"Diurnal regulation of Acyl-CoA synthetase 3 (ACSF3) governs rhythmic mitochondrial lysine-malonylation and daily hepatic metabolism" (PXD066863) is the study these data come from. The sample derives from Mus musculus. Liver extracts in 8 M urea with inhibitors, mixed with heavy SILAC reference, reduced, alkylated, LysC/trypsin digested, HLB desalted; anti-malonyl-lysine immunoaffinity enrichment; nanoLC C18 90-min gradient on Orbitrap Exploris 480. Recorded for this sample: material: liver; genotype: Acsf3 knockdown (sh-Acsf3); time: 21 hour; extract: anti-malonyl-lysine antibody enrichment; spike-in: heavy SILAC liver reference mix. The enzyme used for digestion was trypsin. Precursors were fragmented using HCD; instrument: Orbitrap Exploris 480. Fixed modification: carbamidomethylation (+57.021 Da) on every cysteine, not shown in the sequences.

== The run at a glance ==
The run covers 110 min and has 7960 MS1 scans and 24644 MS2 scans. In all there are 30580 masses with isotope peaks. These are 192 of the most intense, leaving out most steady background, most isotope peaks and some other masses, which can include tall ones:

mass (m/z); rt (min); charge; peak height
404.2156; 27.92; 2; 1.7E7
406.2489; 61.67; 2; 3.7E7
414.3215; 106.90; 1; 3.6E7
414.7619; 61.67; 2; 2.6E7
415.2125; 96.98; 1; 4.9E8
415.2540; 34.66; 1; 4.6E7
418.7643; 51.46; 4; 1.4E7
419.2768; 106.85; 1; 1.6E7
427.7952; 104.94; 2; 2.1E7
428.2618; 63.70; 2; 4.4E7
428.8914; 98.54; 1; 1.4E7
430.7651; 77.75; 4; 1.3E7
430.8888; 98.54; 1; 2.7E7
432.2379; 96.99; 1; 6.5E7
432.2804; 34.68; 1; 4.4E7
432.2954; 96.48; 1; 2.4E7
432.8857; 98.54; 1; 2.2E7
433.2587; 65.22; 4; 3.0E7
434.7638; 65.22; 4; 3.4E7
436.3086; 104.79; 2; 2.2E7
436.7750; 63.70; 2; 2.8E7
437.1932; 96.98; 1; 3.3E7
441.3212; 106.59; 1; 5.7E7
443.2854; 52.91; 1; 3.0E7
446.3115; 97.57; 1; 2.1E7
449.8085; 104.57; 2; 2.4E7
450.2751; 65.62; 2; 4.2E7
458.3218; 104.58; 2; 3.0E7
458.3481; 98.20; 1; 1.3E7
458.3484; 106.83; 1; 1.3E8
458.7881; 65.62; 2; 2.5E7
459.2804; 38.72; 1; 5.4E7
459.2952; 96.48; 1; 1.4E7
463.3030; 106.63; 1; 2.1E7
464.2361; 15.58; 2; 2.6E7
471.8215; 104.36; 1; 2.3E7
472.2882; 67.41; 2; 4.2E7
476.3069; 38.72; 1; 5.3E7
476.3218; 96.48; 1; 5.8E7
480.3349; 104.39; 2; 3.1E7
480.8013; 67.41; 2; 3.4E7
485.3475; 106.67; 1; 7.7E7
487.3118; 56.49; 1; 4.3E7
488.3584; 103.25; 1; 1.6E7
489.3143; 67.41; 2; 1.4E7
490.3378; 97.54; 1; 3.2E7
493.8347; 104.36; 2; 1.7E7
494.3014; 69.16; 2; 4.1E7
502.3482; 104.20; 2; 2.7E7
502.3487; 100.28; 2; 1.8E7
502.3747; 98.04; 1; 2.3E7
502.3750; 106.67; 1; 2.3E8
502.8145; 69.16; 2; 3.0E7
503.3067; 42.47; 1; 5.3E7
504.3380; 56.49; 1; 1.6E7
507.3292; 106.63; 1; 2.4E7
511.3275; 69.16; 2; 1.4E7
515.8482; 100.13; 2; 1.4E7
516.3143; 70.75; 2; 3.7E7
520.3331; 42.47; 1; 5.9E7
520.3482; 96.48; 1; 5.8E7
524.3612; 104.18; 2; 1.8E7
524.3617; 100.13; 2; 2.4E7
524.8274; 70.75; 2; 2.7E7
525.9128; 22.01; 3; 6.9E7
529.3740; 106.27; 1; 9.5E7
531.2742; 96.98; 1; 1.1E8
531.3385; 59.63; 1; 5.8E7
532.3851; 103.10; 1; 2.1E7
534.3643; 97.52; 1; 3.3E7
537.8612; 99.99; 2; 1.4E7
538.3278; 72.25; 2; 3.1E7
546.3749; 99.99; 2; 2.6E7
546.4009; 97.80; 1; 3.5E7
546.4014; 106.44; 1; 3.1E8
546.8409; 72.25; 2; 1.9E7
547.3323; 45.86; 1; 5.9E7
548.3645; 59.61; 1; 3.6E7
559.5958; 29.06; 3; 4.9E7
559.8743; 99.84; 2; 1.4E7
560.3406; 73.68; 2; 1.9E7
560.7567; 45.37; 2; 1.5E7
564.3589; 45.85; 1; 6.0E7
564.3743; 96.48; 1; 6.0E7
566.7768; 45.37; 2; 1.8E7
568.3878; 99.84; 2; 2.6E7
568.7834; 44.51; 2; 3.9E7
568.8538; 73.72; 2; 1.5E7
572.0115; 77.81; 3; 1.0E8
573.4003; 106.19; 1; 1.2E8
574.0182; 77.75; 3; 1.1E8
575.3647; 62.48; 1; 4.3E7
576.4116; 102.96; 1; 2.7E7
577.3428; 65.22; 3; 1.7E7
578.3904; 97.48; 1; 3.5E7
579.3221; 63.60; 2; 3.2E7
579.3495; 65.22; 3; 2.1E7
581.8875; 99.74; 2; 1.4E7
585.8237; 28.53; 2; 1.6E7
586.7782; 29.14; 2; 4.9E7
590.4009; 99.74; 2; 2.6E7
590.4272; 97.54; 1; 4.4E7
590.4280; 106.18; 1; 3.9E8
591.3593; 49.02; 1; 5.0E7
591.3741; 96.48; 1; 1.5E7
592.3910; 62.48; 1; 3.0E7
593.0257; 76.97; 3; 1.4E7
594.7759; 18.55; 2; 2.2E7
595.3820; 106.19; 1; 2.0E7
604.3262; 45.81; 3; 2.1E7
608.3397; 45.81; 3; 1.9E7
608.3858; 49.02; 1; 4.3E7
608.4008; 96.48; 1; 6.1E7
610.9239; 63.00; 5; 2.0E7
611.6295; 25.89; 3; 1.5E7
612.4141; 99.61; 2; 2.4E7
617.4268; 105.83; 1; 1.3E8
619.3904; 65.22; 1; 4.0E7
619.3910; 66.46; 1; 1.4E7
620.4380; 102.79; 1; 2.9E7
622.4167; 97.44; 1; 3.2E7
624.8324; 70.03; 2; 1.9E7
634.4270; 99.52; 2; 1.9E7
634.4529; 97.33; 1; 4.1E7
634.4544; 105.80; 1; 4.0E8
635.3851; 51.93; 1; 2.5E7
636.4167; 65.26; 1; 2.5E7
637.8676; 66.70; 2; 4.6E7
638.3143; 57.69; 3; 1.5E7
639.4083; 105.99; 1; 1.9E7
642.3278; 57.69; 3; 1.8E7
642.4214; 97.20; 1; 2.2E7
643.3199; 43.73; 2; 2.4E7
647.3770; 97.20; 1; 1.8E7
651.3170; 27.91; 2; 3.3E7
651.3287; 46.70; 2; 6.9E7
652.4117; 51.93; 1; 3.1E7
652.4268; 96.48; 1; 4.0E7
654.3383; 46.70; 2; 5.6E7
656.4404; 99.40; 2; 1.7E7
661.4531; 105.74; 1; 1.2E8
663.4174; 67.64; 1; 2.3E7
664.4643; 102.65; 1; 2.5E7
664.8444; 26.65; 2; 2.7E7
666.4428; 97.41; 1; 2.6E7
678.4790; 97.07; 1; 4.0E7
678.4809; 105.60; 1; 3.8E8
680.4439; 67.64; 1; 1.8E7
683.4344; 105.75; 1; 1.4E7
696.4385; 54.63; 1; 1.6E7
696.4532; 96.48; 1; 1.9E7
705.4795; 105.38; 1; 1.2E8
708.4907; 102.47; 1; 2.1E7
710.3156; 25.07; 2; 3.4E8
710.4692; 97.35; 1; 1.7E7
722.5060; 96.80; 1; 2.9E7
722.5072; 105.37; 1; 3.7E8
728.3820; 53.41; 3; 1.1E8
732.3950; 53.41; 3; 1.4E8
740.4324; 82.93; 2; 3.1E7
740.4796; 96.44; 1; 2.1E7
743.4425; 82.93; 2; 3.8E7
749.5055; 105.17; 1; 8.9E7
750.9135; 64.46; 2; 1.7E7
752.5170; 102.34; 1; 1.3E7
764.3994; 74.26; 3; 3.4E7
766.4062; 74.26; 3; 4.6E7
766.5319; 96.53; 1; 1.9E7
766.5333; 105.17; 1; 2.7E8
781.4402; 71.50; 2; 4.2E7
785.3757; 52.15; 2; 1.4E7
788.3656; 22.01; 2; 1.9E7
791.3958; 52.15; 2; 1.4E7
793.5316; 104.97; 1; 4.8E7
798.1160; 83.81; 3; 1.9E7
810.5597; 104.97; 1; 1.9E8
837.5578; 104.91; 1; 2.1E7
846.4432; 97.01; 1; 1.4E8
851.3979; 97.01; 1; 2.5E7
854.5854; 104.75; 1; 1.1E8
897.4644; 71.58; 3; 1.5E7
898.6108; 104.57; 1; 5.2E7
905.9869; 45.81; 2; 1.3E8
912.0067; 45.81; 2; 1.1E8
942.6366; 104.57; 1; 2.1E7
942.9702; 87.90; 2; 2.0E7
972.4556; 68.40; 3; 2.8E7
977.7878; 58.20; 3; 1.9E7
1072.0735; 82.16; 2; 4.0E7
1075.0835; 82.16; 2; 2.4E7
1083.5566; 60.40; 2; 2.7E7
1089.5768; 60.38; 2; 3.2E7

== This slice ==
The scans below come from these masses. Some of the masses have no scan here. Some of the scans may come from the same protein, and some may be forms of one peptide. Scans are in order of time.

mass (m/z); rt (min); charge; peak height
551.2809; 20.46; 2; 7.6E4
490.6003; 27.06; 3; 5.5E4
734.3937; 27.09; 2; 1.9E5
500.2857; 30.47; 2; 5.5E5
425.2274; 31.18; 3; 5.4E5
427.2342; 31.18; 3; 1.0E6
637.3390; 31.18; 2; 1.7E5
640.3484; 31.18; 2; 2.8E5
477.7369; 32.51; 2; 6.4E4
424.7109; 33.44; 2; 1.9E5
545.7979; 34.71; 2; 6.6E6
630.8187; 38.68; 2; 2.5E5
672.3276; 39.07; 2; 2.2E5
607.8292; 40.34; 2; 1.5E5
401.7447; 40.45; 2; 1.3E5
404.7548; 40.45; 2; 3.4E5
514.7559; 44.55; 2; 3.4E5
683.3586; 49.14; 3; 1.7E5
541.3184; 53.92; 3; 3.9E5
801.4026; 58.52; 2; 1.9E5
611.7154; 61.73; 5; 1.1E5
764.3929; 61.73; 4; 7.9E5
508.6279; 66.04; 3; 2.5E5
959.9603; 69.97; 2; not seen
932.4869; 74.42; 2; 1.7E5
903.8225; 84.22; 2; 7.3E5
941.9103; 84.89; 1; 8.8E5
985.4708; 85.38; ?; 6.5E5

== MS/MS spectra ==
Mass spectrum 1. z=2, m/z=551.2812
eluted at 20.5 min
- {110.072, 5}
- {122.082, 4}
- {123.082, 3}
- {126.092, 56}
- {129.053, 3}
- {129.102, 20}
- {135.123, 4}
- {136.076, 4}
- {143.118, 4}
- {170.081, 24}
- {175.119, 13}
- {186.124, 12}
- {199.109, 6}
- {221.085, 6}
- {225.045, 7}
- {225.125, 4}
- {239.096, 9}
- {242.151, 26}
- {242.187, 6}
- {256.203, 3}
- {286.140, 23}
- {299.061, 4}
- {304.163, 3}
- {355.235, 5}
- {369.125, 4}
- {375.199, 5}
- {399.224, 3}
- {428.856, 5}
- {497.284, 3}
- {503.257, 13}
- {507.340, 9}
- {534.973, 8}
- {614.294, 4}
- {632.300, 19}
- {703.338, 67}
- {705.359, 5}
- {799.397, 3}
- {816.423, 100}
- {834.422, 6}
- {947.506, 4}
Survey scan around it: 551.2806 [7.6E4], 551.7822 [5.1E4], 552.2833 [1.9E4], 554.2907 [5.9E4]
Fragment assignments:
175.119  y1
304.163  y2
375.199  y3
503.257  y4
632.300  y5
703.338  y6
816.423  y7
286.140  b2
399.224  b3
614.294  y5-H2O
799.397  y7-NH3
Sequences that fit:
  AK[+86.0004]LAEQAER [very high, 99%]

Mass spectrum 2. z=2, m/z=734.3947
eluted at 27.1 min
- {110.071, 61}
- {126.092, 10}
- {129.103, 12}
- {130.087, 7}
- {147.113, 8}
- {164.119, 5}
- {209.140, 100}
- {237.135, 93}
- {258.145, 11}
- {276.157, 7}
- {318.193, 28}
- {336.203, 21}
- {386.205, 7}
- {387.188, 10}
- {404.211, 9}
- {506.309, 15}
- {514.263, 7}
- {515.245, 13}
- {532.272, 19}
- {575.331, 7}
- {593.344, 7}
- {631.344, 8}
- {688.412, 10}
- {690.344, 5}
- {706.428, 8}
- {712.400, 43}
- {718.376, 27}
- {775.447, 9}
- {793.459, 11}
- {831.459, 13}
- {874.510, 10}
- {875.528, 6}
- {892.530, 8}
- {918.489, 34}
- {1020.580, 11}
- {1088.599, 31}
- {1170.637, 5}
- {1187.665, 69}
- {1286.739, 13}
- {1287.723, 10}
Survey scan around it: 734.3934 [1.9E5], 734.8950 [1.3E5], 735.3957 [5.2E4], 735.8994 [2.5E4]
Fragment assignments:
147.113  y1
276.157  y2
404.211  y3
532.272  y4
631.344  y5
718.376  y6
831.459  y7
918.489  y8
237.135  b2
336.203  b3
129.103  y1-H2O
130.087  y1-NH3
258.145  y2-H2O
386.205  y3-H2O
387.188  y3-NH3
514.263  y4-H2O
515.245  y4-NH3
318.193  b3-H2O
209.140  a2
110.071  imm H
Sequences that fit:
  HVVK[+86.0004]SISVQQEK [very high, 99%]

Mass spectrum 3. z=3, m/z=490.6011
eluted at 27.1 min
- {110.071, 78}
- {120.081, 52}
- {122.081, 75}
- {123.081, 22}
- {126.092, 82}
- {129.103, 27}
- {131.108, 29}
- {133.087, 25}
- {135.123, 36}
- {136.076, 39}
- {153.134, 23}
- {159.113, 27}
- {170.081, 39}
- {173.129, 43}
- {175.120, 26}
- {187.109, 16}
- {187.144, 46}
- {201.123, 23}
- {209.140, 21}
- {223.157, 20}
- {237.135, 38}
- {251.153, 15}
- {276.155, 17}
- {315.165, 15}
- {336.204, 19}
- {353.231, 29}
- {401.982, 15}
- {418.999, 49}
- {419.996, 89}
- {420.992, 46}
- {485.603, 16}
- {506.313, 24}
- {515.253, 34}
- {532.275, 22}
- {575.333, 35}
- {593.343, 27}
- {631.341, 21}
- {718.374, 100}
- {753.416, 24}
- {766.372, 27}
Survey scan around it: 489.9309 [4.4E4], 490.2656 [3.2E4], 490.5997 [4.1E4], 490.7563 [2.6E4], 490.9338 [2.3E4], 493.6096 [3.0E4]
Fragment assignments:
276.155  y2
532.275  y4
631.341  y5
718.374  y6
237.135  b2
336.204  b3
129.103  y1-H2O
515.253  y4-NH3
209.140  a2
315.165  int SVQ
110.071  imm H
Sequences that fit:
  HVVK[+86.0004]SISVQQEK isolated at M+2 [high, 90%]

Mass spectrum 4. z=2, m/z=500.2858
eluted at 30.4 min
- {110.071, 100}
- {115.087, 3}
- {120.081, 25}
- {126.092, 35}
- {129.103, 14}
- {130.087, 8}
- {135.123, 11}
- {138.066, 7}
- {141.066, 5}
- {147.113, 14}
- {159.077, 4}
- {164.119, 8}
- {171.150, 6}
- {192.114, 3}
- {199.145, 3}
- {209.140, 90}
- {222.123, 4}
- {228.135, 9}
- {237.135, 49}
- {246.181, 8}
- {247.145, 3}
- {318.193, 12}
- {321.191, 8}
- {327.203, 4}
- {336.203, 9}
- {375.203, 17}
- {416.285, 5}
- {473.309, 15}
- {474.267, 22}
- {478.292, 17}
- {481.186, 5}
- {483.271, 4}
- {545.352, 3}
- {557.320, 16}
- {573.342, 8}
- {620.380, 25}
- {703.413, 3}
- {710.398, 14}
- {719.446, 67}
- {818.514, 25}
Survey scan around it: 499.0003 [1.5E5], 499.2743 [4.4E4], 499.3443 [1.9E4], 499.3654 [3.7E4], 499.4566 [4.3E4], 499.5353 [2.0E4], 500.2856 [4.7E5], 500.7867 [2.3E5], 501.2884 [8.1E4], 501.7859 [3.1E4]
Fragment assignments:
147.113  y1
246.181  y2
237.135  b2
336.203  b3
483.271  b4
129.103  y1-H2O
130.087  y1-NH3
318.193  b3-H2O
209.140  a2
171.150  int VV-CO
199.145  int VV
247.145  int VF
110.071  imm H
120.081  imm F
Sequences that fit:
  HVVFGK[+86.0004]VK [very high, 99%]

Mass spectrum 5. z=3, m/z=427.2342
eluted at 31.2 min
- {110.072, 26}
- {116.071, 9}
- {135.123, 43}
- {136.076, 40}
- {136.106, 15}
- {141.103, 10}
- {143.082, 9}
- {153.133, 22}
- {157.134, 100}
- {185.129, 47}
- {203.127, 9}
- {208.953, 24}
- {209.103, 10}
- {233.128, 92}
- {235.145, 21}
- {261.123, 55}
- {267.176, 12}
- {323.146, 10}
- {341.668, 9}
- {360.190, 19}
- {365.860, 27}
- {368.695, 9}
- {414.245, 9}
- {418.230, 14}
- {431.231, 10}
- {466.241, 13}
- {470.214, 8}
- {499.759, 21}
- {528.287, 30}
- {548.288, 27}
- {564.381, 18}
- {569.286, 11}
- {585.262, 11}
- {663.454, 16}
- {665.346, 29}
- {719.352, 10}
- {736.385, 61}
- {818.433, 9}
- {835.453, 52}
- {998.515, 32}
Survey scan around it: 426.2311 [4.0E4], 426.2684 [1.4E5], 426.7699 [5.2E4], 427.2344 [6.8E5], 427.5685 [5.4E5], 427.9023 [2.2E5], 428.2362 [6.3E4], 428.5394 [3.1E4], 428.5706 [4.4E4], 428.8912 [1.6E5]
Fragment assignments:
153.133  y1
267.176  y2
414.245  y3
528.287  y4
665.346  y5
736.385  y6
368.695  y6++
835.453  y7
418.230  y7++
998.515  y8
499.759  y8++
548.288  y9++
365.860  y9+++
185.129  b2
135.123  y1-H2O
136.106  y1-NH3
719.352  y6-NH3
818.433  y7-NH3
157.134  a2
209.103  int AH
233.128  int PY-CO
261.123  int PY
323.146  int AHN
360.190  int PYV
431.231  int APYV
470.214  int AHNF
110.072  imm H
136.076  imm Y
Sequences that fit:
  IAPYVAHNFNK[+6.0201] [very high, 99%]

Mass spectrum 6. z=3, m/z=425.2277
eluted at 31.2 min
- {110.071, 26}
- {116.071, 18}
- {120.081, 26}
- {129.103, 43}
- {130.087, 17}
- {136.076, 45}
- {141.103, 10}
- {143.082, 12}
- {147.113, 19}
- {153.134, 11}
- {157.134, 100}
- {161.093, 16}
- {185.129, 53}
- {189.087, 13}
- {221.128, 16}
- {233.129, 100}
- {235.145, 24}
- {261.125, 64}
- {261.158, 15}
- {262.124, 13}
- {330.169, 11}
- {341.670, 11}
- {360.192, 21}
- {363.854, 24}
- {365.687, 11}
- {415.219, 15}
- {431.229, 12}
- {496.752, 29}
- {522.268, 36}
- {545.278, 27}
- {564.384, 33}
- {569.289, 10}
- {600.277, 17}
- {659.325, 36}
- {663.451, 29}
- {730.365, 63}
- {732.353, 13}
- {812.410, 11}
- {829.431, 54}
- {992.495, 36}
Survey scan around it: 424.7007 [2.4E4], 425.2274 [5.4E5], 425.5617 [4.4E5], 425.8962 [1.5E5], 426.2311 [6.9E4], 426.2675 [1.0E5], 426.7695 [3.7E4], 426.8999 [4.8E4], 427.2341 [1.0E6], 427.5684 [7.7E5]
Relative to scan 5, the neutral mass is about 6.02 Da lighter. The peaks in common include scan 5's b2. Shifted by that mass: that scan's y1 to 147.113, y2 to 261.158, y4 to 522.268, y5 to 659.325, y6 to 730.365.
Fragment assignments:
147.113  y1
261.158  y2
522.268  y4
659.325  y5
330.169  y5++
730.365  y6
365.687  y6++
829.431  y7
415.219  y7++
992.495  y8
496.752  y8++
545.278  y9++
363.854  y9+++
185.129  b2
129.103  y1-H2O
130.087  y1-NH3
812.410  y7-NH3
157.134  a2
233.129  int PY-CO
261.125  int PY
360.192  int PYV
431.229  int APYV
110.071  imm H
120.081  imm F
136.076  imm Y
Sequences that fit:
  IAPYVAHNFNK [very high, 99%]

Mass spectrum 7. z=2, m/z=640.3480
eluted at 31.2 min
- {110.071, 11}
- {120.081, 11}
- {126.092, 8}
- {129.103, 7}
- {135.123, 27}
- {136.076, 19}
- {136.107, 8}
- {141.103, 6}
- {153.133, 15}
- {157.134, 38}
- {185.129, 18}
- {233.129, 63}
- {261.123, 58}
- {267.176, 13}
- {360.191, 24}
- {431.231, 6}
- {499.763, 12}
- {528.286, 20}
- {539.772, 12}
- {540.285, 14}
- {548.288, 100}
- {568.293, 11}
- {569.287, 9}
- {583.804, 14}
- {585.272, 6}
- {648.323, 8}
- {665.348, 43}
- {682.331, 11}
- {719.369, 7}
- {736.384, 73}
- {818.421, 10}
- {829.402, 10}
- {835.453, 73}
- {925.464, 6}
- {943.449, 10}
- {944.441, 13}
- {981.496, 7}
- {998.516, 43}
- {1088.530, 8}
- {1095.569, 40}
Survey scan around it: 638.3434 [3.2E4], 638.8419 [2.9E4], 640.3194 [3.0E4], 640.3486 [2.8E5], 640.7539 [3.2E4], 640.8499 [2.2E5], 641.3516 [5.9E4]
The same neutral mass as scan 5, at another charge and at about the same time. The peaks in common include that scan's y2, y4, y5, y6, y7, y8, y8++ and y9++.
Fragment assignments:
153.133  y1
267.176  y2
528.286  y4
665.348  y5
736.384  y6
835.453  y7
998.516  y8
499.763  y8++
1095.569  y9
548.288  y9++
583.804  y10++
185.129  b2
135.123  y1-H2O
136.107  y1-NH3
648.323  y5-NH3
818.421  y7-NH3
981.496  y8-NH3
539.772  y9-NH3++
157.134  a2
233.129  int PY-CO
261.123  int PY
360.191  int PYV
431.231  int APYV
568.293  int PYVAH
682.331  int PYVAHN
110.071  imm H
120.081  imm F
136.076  imm Y
Sequences that fit:
  IAPYVAHNFNK[+6.0201] [very high, 99%]

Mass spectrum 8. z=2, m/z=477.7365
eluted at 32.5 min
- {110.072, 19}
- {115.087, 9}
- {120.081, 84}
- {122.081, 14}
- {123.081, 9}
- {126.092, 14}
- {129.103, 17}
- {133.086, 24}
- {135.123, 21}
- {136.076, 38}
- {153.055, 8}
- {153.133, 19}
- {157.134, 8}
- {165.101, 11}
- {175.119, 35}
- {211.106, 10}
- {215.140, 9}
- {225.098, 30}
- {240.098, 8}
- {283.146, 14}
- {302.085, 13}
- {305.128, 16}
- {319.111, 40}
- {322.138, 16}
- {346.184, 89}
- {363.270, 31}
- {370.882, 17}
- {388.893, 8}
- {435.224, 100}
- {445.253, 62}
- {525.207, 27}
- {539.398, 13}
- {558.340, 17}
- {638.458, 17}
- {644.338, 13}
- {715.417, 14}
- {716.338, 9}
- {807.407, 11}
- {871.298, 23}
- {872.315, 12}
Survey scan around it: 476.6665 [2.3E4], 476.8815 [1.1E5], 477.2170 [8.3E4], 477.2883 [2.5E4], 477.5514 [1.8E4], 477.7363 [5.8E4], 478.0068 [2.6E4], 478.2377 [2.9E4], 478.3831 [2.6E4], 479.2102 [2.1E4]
Fragment assignments:
153.133  y1
644.338  y5
807.407  y6
135.123  y1-H2O
283.146  a2
120.081  imm F
136.076  imm Y
Sequences that fit:
  FYEQFSK[+6.0201] [low, 60%]

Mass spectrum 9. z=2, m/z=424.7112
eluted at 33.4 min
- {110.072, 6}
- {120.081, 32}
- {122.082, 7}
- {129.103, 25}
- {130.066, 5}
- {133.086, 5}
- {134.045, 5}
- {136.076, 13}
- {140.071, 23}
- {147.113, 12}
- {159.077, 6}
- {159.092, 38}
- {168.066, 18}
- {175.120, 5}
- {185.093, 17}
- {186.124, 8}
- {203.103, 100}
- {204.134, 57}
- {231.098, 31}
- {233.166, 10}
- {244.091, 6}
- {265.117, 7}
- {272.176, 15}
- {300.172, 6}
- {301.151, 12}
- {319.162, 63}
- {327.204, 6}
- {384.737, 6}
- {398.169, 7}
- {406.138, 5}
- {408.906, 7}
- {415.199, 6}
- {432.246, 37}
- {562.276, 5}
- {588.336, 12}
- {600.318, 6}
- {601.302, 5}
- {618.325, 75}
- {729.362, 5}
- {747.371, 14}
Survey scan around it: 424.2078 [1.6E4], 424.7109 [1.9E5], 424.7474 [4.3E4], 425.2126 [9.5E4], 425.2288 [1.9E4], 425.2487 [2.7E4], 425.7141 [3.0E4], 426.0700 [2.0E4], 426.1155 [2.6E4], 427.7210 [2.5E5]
Fragment assignments:
147.113  y1
204.134  y2
319.162  y3
432.246  y4
618.325  y5
747.371  y6
231.098  b2
129.103  y1-H2O
186.124  y2-H2O
301.151  y3-H2O
600.318  y5-H2O
601.302  y5-NH3
729.362  y6-H2O
203.103  a2
272.176  int WL-CO
300.172  int WL
415.199  int WLD
159.092  imm W
Sequences that fit:
  TEWLDGK [very high, 99%]

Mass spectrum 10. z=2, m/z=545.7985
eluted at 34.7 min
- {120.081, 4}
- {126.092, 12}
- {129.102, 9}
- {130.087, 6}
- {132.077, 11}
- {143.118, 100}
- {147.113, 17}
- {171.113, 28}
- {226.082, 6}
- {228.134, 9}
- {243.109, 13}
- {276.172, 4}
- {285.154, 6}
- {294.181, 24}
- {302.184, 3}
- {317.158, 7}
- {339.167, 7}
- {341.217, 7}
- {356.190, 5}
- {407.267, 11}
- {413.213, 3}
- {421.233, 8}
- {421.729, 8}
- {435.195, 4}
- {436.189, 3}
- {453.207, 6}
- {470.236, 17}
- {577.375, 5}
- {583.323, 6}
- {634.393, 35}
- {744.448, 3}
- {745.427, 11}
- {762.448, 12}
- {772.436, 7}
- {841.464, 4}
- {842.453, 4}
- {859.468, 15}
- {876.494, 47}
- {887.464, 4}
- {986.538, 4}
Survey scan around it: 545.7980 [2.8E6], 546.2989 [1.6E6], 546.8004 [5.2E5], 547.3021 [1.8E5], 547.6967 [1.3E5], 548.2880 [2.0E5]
Fragment assignments:
147.113  y1
294.181  y2
407.267  y3
171.113  b2
285.154  b3
413.213  b4
470.236  b5
129.102  y1-H2O
130.087  y1-NH3
276.172  y2-H2O
453.207  b5-NH3
143.118  a2
243.109  int NQ
120.081  imm F
Sequences that fit:
  AVNQGK[+86.0004]IFK [very high, 99%]

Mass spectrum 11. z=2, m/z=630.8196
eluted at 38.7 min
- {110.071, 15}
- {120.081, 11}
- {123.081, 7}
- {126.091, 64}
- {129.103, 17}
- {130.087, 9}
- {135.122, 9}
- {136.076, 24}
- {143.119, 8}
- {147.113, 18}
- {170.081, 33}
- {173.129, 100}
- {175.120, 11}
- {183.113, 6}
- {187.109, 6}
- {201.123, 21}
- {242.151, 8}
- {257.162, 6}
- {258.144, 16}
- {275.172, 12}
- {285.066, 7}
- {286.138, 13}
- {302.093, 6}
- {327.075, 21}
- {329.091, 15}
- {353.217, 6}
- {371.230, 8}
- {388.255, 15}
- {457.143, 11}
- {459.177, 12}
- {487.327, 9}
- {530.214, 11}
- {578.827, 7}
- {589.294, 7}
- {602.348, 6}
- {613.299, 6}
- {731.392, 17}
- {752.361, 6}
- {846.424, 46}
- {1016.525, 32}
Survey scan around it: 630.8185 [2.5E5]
Fragment assignments:
147.113  y1
275.172  y2
388.255  y3
487.327  y4
602.348  y5
731.392  y6
846.424  y7
201.123  b2
129.103  y1-H2O
130.087  y1-NH3
257.162  y2-H2O
258.144  y2-NH3
371.230  y3-NH3
183.113  b2-H2O
173.129  a2
242.151  int LQ
Sequences that fit:
  SLK[+86.0004]DEDVLQK [very high, 99%]

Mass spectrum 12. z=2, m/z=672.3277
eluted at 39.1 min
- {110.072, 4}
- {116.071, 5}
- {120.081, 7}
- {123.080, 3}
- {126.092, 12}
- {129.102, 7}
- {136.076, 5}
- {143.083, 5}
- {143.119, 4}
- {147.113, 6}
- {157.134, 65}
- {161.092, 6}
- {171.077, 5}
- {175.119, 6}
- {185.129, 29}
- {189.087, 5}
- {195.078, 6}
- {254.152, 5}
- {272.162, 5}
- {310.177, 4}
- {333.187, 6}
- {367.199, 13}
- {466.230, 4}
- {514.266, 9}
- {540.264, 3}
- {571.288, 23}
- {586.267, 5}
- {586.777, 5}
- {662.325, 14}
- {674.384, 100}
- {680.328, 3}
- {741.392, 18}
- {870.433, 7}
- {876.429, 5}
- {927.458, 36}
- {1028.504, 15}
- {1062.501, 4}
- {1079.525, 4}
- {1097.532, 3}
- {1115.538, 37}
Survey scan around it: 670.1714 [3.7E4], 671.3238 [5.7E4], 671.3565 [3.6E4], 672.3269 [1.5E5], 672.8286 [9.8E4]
Fragment assignments:
147.113  y1
310.177  y2
367.199  y3
514.266  y4
571.288  y5
185.129  b2
272.162  b3
129.102  y1-H2O
254.152  b3-H2O
157.134  a2
120.081  imm F
136.076  imm Y
Sequences that fit:
  ALSTGEK[+86.0004]GFGYK [very high, 99%]

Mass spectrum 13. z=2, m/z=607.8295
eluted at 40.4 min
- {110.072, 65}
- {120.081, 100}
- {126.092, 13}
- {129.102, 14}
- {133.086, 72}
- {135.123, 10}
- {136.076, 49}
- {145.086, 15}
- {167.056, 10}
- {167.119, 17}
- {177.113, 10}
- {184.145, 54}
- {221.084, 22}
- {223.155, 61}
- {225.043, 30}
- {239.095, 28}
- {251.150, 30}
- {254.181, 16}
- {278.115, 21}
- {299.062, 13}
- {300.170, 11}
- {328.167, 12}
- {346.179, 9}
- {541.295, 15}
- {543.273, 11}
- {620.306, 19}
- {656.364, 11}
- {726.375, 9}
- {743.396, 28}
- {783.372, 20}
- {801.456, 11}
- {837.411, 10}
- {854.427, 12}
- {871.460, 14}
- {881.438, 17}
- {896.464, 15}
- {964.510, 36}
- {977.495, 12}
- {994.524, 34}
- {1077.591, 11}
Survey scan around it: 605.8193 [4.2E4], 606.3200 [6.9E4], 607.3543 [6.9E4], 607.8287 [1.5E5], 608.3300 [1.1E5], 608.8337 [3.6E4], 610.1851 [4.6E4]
Fragment assignments:
254.181  y2
541.295  y5
801.456  y7
964.510  y8
1077.591  y9
251.150  b2
135.123  y1-H2O
543.273  b4-H2O
656.364  b5-H2O
223.155  a2
110.072  imm H
120.081  imm F
136.076  imm Y
Sequences that fit:
  HIYFITGETK[+6.0201] [very high, 99%]

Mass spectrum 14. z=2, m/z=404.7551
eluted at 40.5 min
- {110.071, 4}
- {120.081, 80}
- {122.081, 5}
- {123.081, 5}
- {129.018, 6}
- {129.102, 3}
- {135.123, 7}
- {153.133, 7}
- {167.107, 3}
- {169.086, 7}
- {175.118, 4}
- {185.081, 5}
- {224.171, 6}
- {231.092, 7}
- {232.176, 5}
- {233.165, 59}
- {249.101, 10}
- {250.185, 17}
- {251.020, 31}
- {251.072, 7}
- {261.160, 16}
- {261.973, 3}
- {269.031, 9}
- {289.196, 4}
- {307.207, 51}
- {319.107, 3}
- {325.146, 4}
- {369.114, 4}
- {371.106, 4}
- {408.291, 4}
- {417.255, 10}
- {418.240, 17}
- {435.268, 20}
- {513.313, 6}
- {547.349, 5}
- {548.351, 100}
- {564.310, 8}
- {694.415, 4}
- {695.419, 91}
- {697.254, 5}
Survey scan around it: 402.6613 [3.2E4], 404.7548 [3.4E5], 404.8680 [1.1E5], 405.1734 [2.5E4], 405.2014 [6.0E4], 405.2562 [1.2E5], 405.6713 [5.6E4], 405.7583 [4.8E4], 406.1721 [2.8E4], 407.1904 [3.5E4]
Fragment assignments:
153.133  y1
250.185  y2
307.207  y3
435.268  y4
548.351  y5
695.419  y6
261.160  b2
135.123  y1-H2O
232.176  y2-H2O
289.196  y3-H2O
417.255  y4-H2O
418.240  y4-NH3
233.165  a2
120.081  imm F
Sequences that fit:
  LFLQGPK[+6.0201] [very high, 99%]

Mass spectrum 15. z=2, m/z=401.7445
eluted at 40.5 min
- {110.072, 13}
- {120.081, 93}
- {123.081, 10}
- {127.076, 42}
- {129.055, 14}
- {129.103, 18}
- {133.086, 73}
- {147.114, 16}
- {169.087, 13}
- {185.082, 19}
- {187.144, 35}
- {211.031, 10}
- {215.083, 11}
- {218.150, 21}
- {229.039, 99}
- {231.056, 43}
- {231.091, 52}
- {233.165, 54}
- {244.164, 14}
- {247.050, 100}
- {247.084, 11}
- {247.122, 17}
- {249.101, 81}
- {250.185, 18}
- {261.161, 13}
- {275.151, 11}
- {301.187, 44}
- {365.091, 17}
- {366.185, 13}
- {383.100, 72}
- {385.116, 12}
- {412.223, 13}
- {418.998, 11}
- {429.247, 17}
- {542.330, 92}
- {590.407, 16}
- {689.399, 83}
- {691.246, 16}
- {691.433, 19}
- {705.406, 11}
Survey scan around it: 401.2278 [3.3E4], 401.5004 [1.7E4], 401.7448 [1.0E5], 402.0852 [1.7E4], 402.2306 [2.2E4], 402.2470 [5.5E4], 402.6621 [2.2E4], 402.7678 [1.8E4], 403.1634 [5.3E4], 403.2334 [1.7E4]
Compared with scan 14, the neutral mass is about 6.02 Da lighter. The peaks in common include scan 14's b2. Moved by the same mass: scan 14's y1 to 147.114, y2 to 244.164, y3 to 301.187, y4 to 429.247, y5 to 542.330.
Fragment assignments:
147.114  y1
244.164  y2
301.187  y3
429.247  y4
542.330  y5
689.399  y6
261.161  b2
129.103  y1-H2O
412.223  y4-NH3
233.165  a2
120.081  imm F
Sequences that fit:
  LFLQGPK [very high, 99%]

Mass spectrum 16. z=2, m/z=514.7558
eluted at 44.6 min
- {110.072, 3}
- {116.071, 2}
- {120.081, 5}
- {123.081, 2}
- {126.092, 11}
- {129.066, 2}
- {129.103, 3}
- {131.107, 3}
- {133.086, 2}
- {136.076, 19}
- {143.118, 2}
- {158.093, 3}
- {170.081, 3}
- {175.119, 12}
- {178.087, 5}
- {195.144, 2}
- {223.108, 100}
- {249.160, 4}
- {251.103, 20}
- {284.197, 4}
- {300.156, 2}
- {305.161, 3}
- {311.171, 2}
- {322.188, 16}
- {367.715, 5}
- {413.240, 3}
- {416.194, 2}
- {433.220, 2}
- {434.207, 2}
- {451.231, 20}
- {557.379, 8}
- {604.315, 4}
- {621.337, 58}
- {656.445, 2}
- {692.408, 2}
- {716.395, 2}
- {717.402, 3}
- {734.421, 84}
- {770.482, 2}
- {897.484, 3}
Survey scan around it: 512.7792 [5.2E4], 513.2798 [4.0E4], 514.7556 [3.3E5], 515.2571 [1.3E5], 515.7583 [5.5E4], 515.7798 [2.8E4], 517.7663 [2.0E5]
Fragment assignments:
175.119  y1
322.188  y2
451.231  y3
251.103  b2
158.093  y1-NH3
305.161  y2-NH3
433.220  y3-H2O
434.207  y3-NH3
223.108  a2
120.081  imm F
136.076  imm Y
Sequences that fit:
  SYLK[+86.0004]EFR [high, 95%]

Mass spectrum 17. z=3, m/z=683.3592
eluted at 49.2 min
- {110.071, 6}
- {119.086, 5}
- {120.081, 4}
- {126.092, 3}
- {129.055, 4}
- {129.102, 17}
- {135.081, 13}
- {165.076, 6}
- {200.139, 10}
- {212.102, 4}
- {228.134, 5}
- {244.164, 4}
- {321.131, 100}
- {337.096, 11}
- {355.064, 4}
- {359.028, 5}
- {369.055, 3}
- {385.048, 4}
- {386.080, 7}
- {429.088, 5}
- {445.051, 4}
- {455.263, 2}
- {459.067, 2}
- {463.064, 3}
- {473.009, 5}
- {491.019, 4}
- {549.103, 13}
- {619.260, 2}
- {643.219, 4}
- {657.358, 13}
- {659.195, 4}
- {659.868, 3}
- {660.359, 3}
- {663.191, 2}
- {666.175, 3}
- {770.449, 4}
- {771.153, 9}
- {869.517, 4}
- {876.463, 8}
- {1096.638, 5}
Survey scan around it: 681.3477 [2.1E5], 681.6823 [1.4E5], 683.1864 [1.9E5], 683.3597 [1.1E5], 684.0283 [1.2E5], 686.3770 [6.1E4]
Fragment assignments:
244.164  y2
876.463  y7
129.102  y1-H2O
110.071  imm H
Sequences that fit:
  HPKNPDVGLK[+86.0004]PVWYSPK [very low, 25%]
  HPK[+86.0004]NPDVGLKPVWYSPK [very low, 15%]
These differ only in where the modification sits.

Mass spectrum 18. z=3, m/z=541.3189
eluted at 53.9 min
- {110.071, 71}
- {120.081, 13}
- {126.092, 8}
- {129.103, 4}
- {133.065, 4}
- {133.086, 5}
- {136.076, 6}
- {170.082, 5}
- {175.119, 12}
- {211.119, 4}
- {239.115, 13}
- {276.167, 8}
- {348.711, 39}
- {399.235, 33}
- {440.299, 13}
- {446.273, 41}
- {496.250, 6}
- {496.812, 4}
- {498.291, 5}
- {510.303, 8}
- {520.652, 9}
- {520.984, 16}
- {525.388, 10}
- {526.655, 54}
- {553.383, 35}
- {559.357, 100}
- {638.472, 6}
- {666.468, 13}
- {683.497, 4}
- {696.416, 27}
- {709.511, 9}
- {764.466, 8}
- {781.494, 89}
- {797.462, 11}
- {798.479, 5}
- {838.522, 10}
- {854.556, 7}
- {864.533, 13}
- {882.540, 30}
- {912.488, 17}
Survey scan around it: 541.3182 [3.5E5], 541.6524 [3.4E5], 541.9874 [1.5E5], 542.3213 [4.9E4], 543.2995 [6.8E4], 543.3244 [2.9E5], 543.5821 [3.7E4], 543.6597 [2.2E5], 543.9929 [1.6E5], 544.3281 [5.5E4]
Fragment assignments:
175.119  y1
276.167  y2
440.299  b4
553.383  b5
666.468  b6
781.494  b7
882.540  b8
510.303  b9++
764.466  b7-NH3
864.533  b8-H2O
525.388  a5
638.472  a6
110.071  imm H
Sequences that fit:
  RILGLLDTHLK[+86.0004]TR [very high, 99%]

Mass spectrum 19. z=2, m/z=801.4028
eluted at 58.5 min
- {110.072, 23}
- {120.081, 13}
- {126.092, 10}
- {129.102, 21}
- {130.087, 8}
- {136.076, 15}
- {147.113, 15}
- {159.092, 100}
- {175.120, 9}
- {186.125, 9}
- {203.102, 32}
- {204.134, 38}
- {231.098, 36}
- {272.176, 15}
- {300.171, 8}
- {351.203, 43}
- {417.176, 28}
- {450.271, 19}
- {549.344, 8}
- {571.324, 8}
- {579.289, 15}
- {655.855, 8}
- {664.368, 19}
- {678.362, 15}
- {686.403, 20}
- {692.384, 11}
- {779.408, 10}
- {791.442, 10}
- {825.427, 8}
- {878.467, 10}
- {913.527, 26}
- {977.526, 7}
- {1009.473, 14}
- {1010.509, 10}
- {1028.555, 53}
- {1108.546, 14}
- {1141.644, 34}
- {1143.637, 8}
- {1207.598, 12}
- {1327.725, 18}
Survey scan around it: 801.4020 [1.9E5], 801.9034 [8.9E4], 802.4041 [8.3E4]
Relative to scan 9, the neutral mass is about 753.38 Da heavier. Shared peaks include scan 9's b2, y1 and y2.
Fragment assignments:
147.113  y1
204.134  y2
351.203  y3
450.271  y4
549.344  y5
686.403  y6
231.098  b2
417.176  b3
129.102  y1-H2O
130.087  y1-NH3
186.125  y2-H2O
203.102  a2
272.176  int WL-CO
300.171  int WL
110.072  imm H
120.081  imm F
159.092  imm W
Sequences that fit:
  TEWLDGK[+86.0004]HVVFGK [very high, 99%]

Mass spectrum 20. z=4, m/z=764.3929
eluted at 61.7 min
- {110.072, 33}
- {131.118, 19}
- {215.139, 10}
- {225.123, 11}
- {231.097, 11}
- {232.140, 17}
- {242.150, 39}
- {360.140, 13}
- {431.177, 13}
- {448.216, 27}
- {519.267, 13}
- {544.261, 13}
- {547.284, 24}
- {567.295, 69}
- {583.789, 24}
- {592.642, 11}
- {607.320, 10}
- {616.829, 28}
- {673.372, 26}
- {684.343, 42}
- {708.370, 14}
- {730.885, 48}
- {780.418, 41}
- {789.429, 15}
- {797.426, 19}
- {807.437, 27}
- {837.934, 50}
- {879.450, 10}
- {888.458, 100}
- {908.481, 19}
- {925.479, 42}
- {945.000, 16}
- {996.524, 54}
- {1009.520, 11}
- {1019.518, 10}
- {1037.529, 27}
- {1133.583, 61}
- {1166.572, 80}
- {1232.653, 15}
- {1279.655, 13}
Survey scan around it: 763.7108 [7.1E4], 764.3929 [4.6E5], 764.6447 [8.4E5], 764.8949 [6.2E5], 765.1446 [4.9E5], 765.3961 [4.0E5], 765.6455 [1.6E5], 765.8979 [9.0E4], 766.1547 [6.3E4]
Fragment assignments:
232.140  y2
448.216  y4
547.284  y5
684.343  y6
797.426  y7
925.479  y8
996.524  y9
1133.583  y10
567.295  y10++
1232.653  y11
616.829  y11++
673.372  y12++
730.885  y13++
780.418  y14++
837.934  y15++
888.458  y16++
592.642  y16+++
945.000  y17++
1009.520  y18++
242.150  b2
607.320  b5
708.370  b6
807.437  b7
908.481  b8
1037.529  b9
519.267  b9++
1166.572  b10
583.789  b10++
1279.655  b11
879.450  y16-H2O++
225.123  b2-NH3
789.429  b7-H2O
1019.518  b9-H2O
215.139  int IT
231.097  int TE
360.140  int TEE
431.177  int TDVD
110.072  imm H
Sequences that fit:
  LQVEHTVTEEITDVDLVHAQIHVSEGR [very high, 99%]

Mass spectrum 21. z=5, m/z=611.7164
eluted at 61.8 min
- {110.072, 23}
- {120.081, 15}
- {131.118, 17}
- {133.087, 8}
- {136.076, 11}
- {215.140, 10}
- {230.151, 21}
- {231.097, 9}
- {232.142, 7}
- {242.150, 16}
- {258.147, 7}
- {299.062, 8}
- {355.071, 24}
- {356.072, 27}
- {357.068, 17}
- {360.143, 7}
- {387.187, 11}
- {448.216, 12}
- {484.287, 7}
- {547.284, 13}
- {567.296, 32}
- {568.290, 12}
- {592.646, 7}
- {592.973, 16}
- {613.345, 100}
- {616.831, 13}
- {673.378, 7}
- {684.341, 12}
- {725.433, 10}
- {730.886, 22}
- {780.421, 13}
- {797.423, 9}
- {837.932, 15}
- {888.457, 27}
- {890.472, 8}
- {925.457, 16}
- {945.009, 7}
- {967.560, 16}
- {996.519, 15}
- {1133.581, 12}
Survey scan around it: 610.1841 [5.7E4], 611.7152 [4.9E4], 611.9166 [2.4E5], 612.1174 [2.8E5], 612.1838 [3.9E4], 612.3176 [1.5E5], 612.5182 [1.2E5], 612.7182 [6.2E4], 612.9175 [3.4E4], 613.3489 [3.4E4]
The same neutral mass as scan 20, in a different charge state and at about the same time. Shared peaks include that scan's y11++, y12++, y13++, y14++, y15++, y16++, y16+++ and y17++.
Fragment assignments:
232.142  y2
448.216  y4
547.284  y5
684.341  y6
797.423  y7
996.519  y9
1133.581  y10
567.296  y10++
616.831  y11++
673.378  y12++
730.886  y13++
780.421  y14++
837.932  y15++
888.457  y16++
592.646  y16+++
945.009  y17++
242.150  b2
890.472  b8-H2O
215.140  int IT
231.097  int TE
360.143  int TEE
110.072  imm H
Sequences that fit:
  LQVEHTVTEEITDVDLVHAQIHVSEGR [very high, 99%]

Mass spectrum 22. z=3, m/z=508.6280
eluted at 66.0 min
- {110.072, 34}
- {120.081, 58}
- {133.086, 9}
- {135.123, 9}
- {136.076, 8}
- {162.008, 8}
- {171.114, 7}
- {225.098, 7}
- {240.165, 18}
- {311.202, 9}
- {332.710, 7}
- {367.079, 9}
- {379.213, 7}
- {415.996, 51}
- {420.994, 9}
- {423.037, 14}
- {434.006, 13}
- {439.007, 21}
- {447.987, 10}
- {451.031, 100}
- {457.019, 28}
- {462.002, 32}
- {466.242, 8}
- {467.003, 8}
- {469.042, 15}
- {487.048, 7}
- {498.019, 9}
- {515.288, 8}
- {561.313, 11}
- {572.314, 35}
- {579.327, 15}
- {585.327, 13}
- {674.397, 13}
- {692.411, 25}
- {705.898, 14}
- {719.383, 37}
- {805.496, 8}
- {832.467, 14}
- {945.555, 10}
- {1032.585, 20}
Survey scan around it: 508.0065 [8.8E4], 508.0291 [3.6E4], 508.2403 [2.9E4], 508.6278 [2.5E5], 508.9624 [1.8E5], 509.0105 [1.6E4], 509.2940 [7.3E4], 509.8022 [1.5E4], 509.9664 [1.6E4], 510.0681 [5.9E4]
Fragment assignments:
240.165  y2
311.202  y3
515.288  y5
572.314  y6
719.383  y7
832.467  y8
945.555  y9
1032.585  y10
585.327  y11++
705.898  y14++
171.114  b2
579.327  b6
692.411  b7
805.496  b8
135.123  y1-H2O
561.313  b6-H2O
674.397  b7-H2O
225.098  int HS
110.072  imm H
120.081  imm F
Sequences that fit:
  IGAIHSLIFGGFASK[+6.0201] [very high, 99%]

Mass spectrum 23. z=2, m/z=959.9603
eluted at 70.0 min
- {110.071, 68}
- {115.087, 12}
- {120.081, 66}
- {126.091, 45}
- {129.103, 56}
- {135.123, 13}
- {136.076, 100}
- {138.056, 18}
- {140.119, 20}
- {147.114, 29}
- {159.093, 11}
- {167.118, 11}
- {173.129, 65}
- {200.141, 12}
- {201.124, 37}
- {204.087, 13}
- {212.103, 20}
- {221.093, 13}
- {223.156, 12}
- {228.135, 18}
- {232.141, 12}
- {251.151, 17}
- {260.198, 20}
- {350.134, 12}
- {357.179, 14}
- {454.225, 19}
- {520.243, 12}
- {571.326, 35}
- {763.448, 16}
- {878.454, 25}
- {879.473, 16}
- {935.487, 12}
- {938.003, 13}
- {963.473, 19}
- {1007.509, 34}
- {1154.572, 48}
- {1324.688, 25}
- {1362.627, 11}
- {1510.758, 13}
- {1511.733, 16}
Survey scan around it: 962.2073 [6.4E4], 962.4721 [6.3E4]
Fragment assignments:
147.114  y1
260.198  y2
1007.509  y8
1154.572  y9
201.124  b2
129.103  y1-H2O
173.129  a2
221.093  int YG
350.134  int YGE
120.081  imm F
136.076  imm Y
Sequences that fit:
  SIYGEK[+86.0004]FEDENFILK isolated at M+1 [high, 90%]

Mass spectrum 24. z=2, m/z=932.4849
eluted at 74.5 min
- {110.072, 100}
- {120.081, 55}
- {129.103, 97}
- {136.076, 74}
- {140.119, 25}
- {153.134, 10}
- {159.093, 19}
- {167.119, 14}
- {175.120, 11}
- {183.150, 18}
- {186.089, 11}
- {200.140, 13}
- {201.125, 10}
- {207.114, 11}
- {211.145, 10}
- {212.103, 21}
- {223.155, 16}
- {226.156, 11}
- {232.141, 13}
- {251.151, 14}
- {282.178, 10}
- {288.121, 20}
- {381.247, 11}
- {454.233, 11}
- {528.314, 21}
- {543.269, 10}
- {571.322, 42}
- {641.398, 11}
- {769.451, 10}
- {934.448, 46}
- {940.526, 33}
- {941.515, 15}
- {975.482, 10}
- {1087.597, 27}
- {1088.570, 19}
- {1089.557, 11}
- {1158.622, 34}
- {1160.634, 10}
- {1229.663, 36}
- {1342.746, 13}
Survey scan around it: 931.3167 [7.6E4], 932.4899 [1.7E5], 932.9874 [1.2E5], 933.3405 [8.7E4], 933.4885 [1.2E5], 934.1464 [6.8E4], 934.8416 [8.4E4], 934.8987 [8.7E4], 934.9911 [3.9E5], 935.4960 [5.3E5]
Fragment assignments:
153.134  y1
282.178  y2
381.247  y3
528.314  y4
641.398  y5
769.451  y7
940.526  y9
1087.597  y10
1158.622  y11
1229.663  y12
1342.746  y13
207.114  a2
288.121  int SEA
120.081  imm F
136.076  imm Y
Sequences that fit:
  AYSEALAAFGNGALFVEK[+6.0201] [very high, 99%]

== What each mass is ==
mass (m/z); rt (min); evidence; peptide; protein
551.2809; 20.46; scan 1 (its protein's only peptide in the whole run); AK[+86.0004]LAEQAER; Sfn (or a close relative) (rests on one peptide)
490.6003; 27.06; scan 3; HVVK[+86.0004]SISVQQEK isolated at M+2; Atp5pb
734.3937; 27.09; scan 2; HVVK[+86.0004]SISVQQEK; Atp5pb
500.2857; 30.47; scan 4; HVVFGK[+86.0004]VK; Ppia
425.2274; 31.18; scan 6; IAPYVAHNFNK; Pc
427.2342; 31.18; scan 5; IAPYVAHNFNK[+6.0201]; Pc
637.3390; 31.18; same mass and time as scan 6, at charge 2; IAPYVAHNFNK; Pc
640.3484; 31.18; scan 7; IAPYVAHNFNK[+6.0201]; Pc
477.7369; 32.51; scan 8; FYEQFSK[+6.0201] (uncertain); Hsp90aa1, if the peptide is right
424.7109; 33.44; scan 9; TEWLDGK; Ppia
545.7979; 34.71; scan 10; AVNQGK[+86.0004]IFK; Eef1g
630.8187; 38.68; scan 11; SLK[+86.0004]DEDVLQK; Tecr
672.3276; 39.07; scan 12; ALSTGEK[+86.0004]GFGYK; Ppia
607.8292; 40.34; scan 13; HIYFITGETK[+6.0201]; Hsp90aa1
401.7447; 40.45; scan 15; LFLQGPK; Pc
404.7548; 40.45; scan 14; LFLQGPK[+6.0201]; Pc
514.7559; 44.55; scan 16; SYLK[+86.0004]EFR; Tecr
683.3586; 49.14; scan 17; HPKNPDVGLK[+86.0004]PVWYSPK (only a guess); Eprs1, if the peptide is right
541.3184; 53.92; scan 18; RILGLLDTHLK[+86.0004]TR; Eef1g
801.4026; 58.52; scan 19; TEWLDGK[+86.0004]HVVFGK; Ppia
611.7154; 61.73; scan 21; LQVEHTVTEEITDVDLVHAQIHVSEGR; Pc
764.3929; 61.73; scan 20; LQVEHTVTEEITDVDLVHAQIHVSEGR; Pc
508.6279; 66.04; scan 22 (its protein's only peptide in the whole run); IGAIHSLIFGGFASK[+6.0201]; Acss3 (rests on one peptide)
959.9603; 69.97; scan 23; SIYGEK[+86.0004]FEDENFILK isolated at M+1; Ppia
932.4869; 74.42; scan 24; AYSEALAAFGNGALFVEK[+6.0201]; Pc
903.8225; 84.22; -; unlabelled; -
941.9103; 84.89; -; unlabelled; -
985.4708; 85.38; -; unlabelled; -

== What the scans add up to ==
- Scans 4, 9, 12, 19 and 23: 5 peptides of Peptidyl-prolyl cis-trans isomerase A (Ppia, P17742). These scans cover residues 38-49, 77-91 and 119-133 of its 164 residues.
- Scans 5, 6, 7, 14, 15, 20, 21 and 24: 4 peptides of Pyruvate carboxylase, mitochondrial (Pc, Q05920). These scans cover residues 220-237, 329-355, 590-600 and 1037-1043 of its 1178 residues.
- Scans 10 and 18: 2 peptides of Elongation factor 1-gamma (Eef1g, Q9D8N0). These scans cover residues 137-149 and 429-437 of its 437 residues.
- Scans 11 and 16: 2 peptides of Very-long-chain enoyl-CoA reductase (Tecr, Q9CY27). These scans cover residues 58-67 and 288-294 of its 308 residues.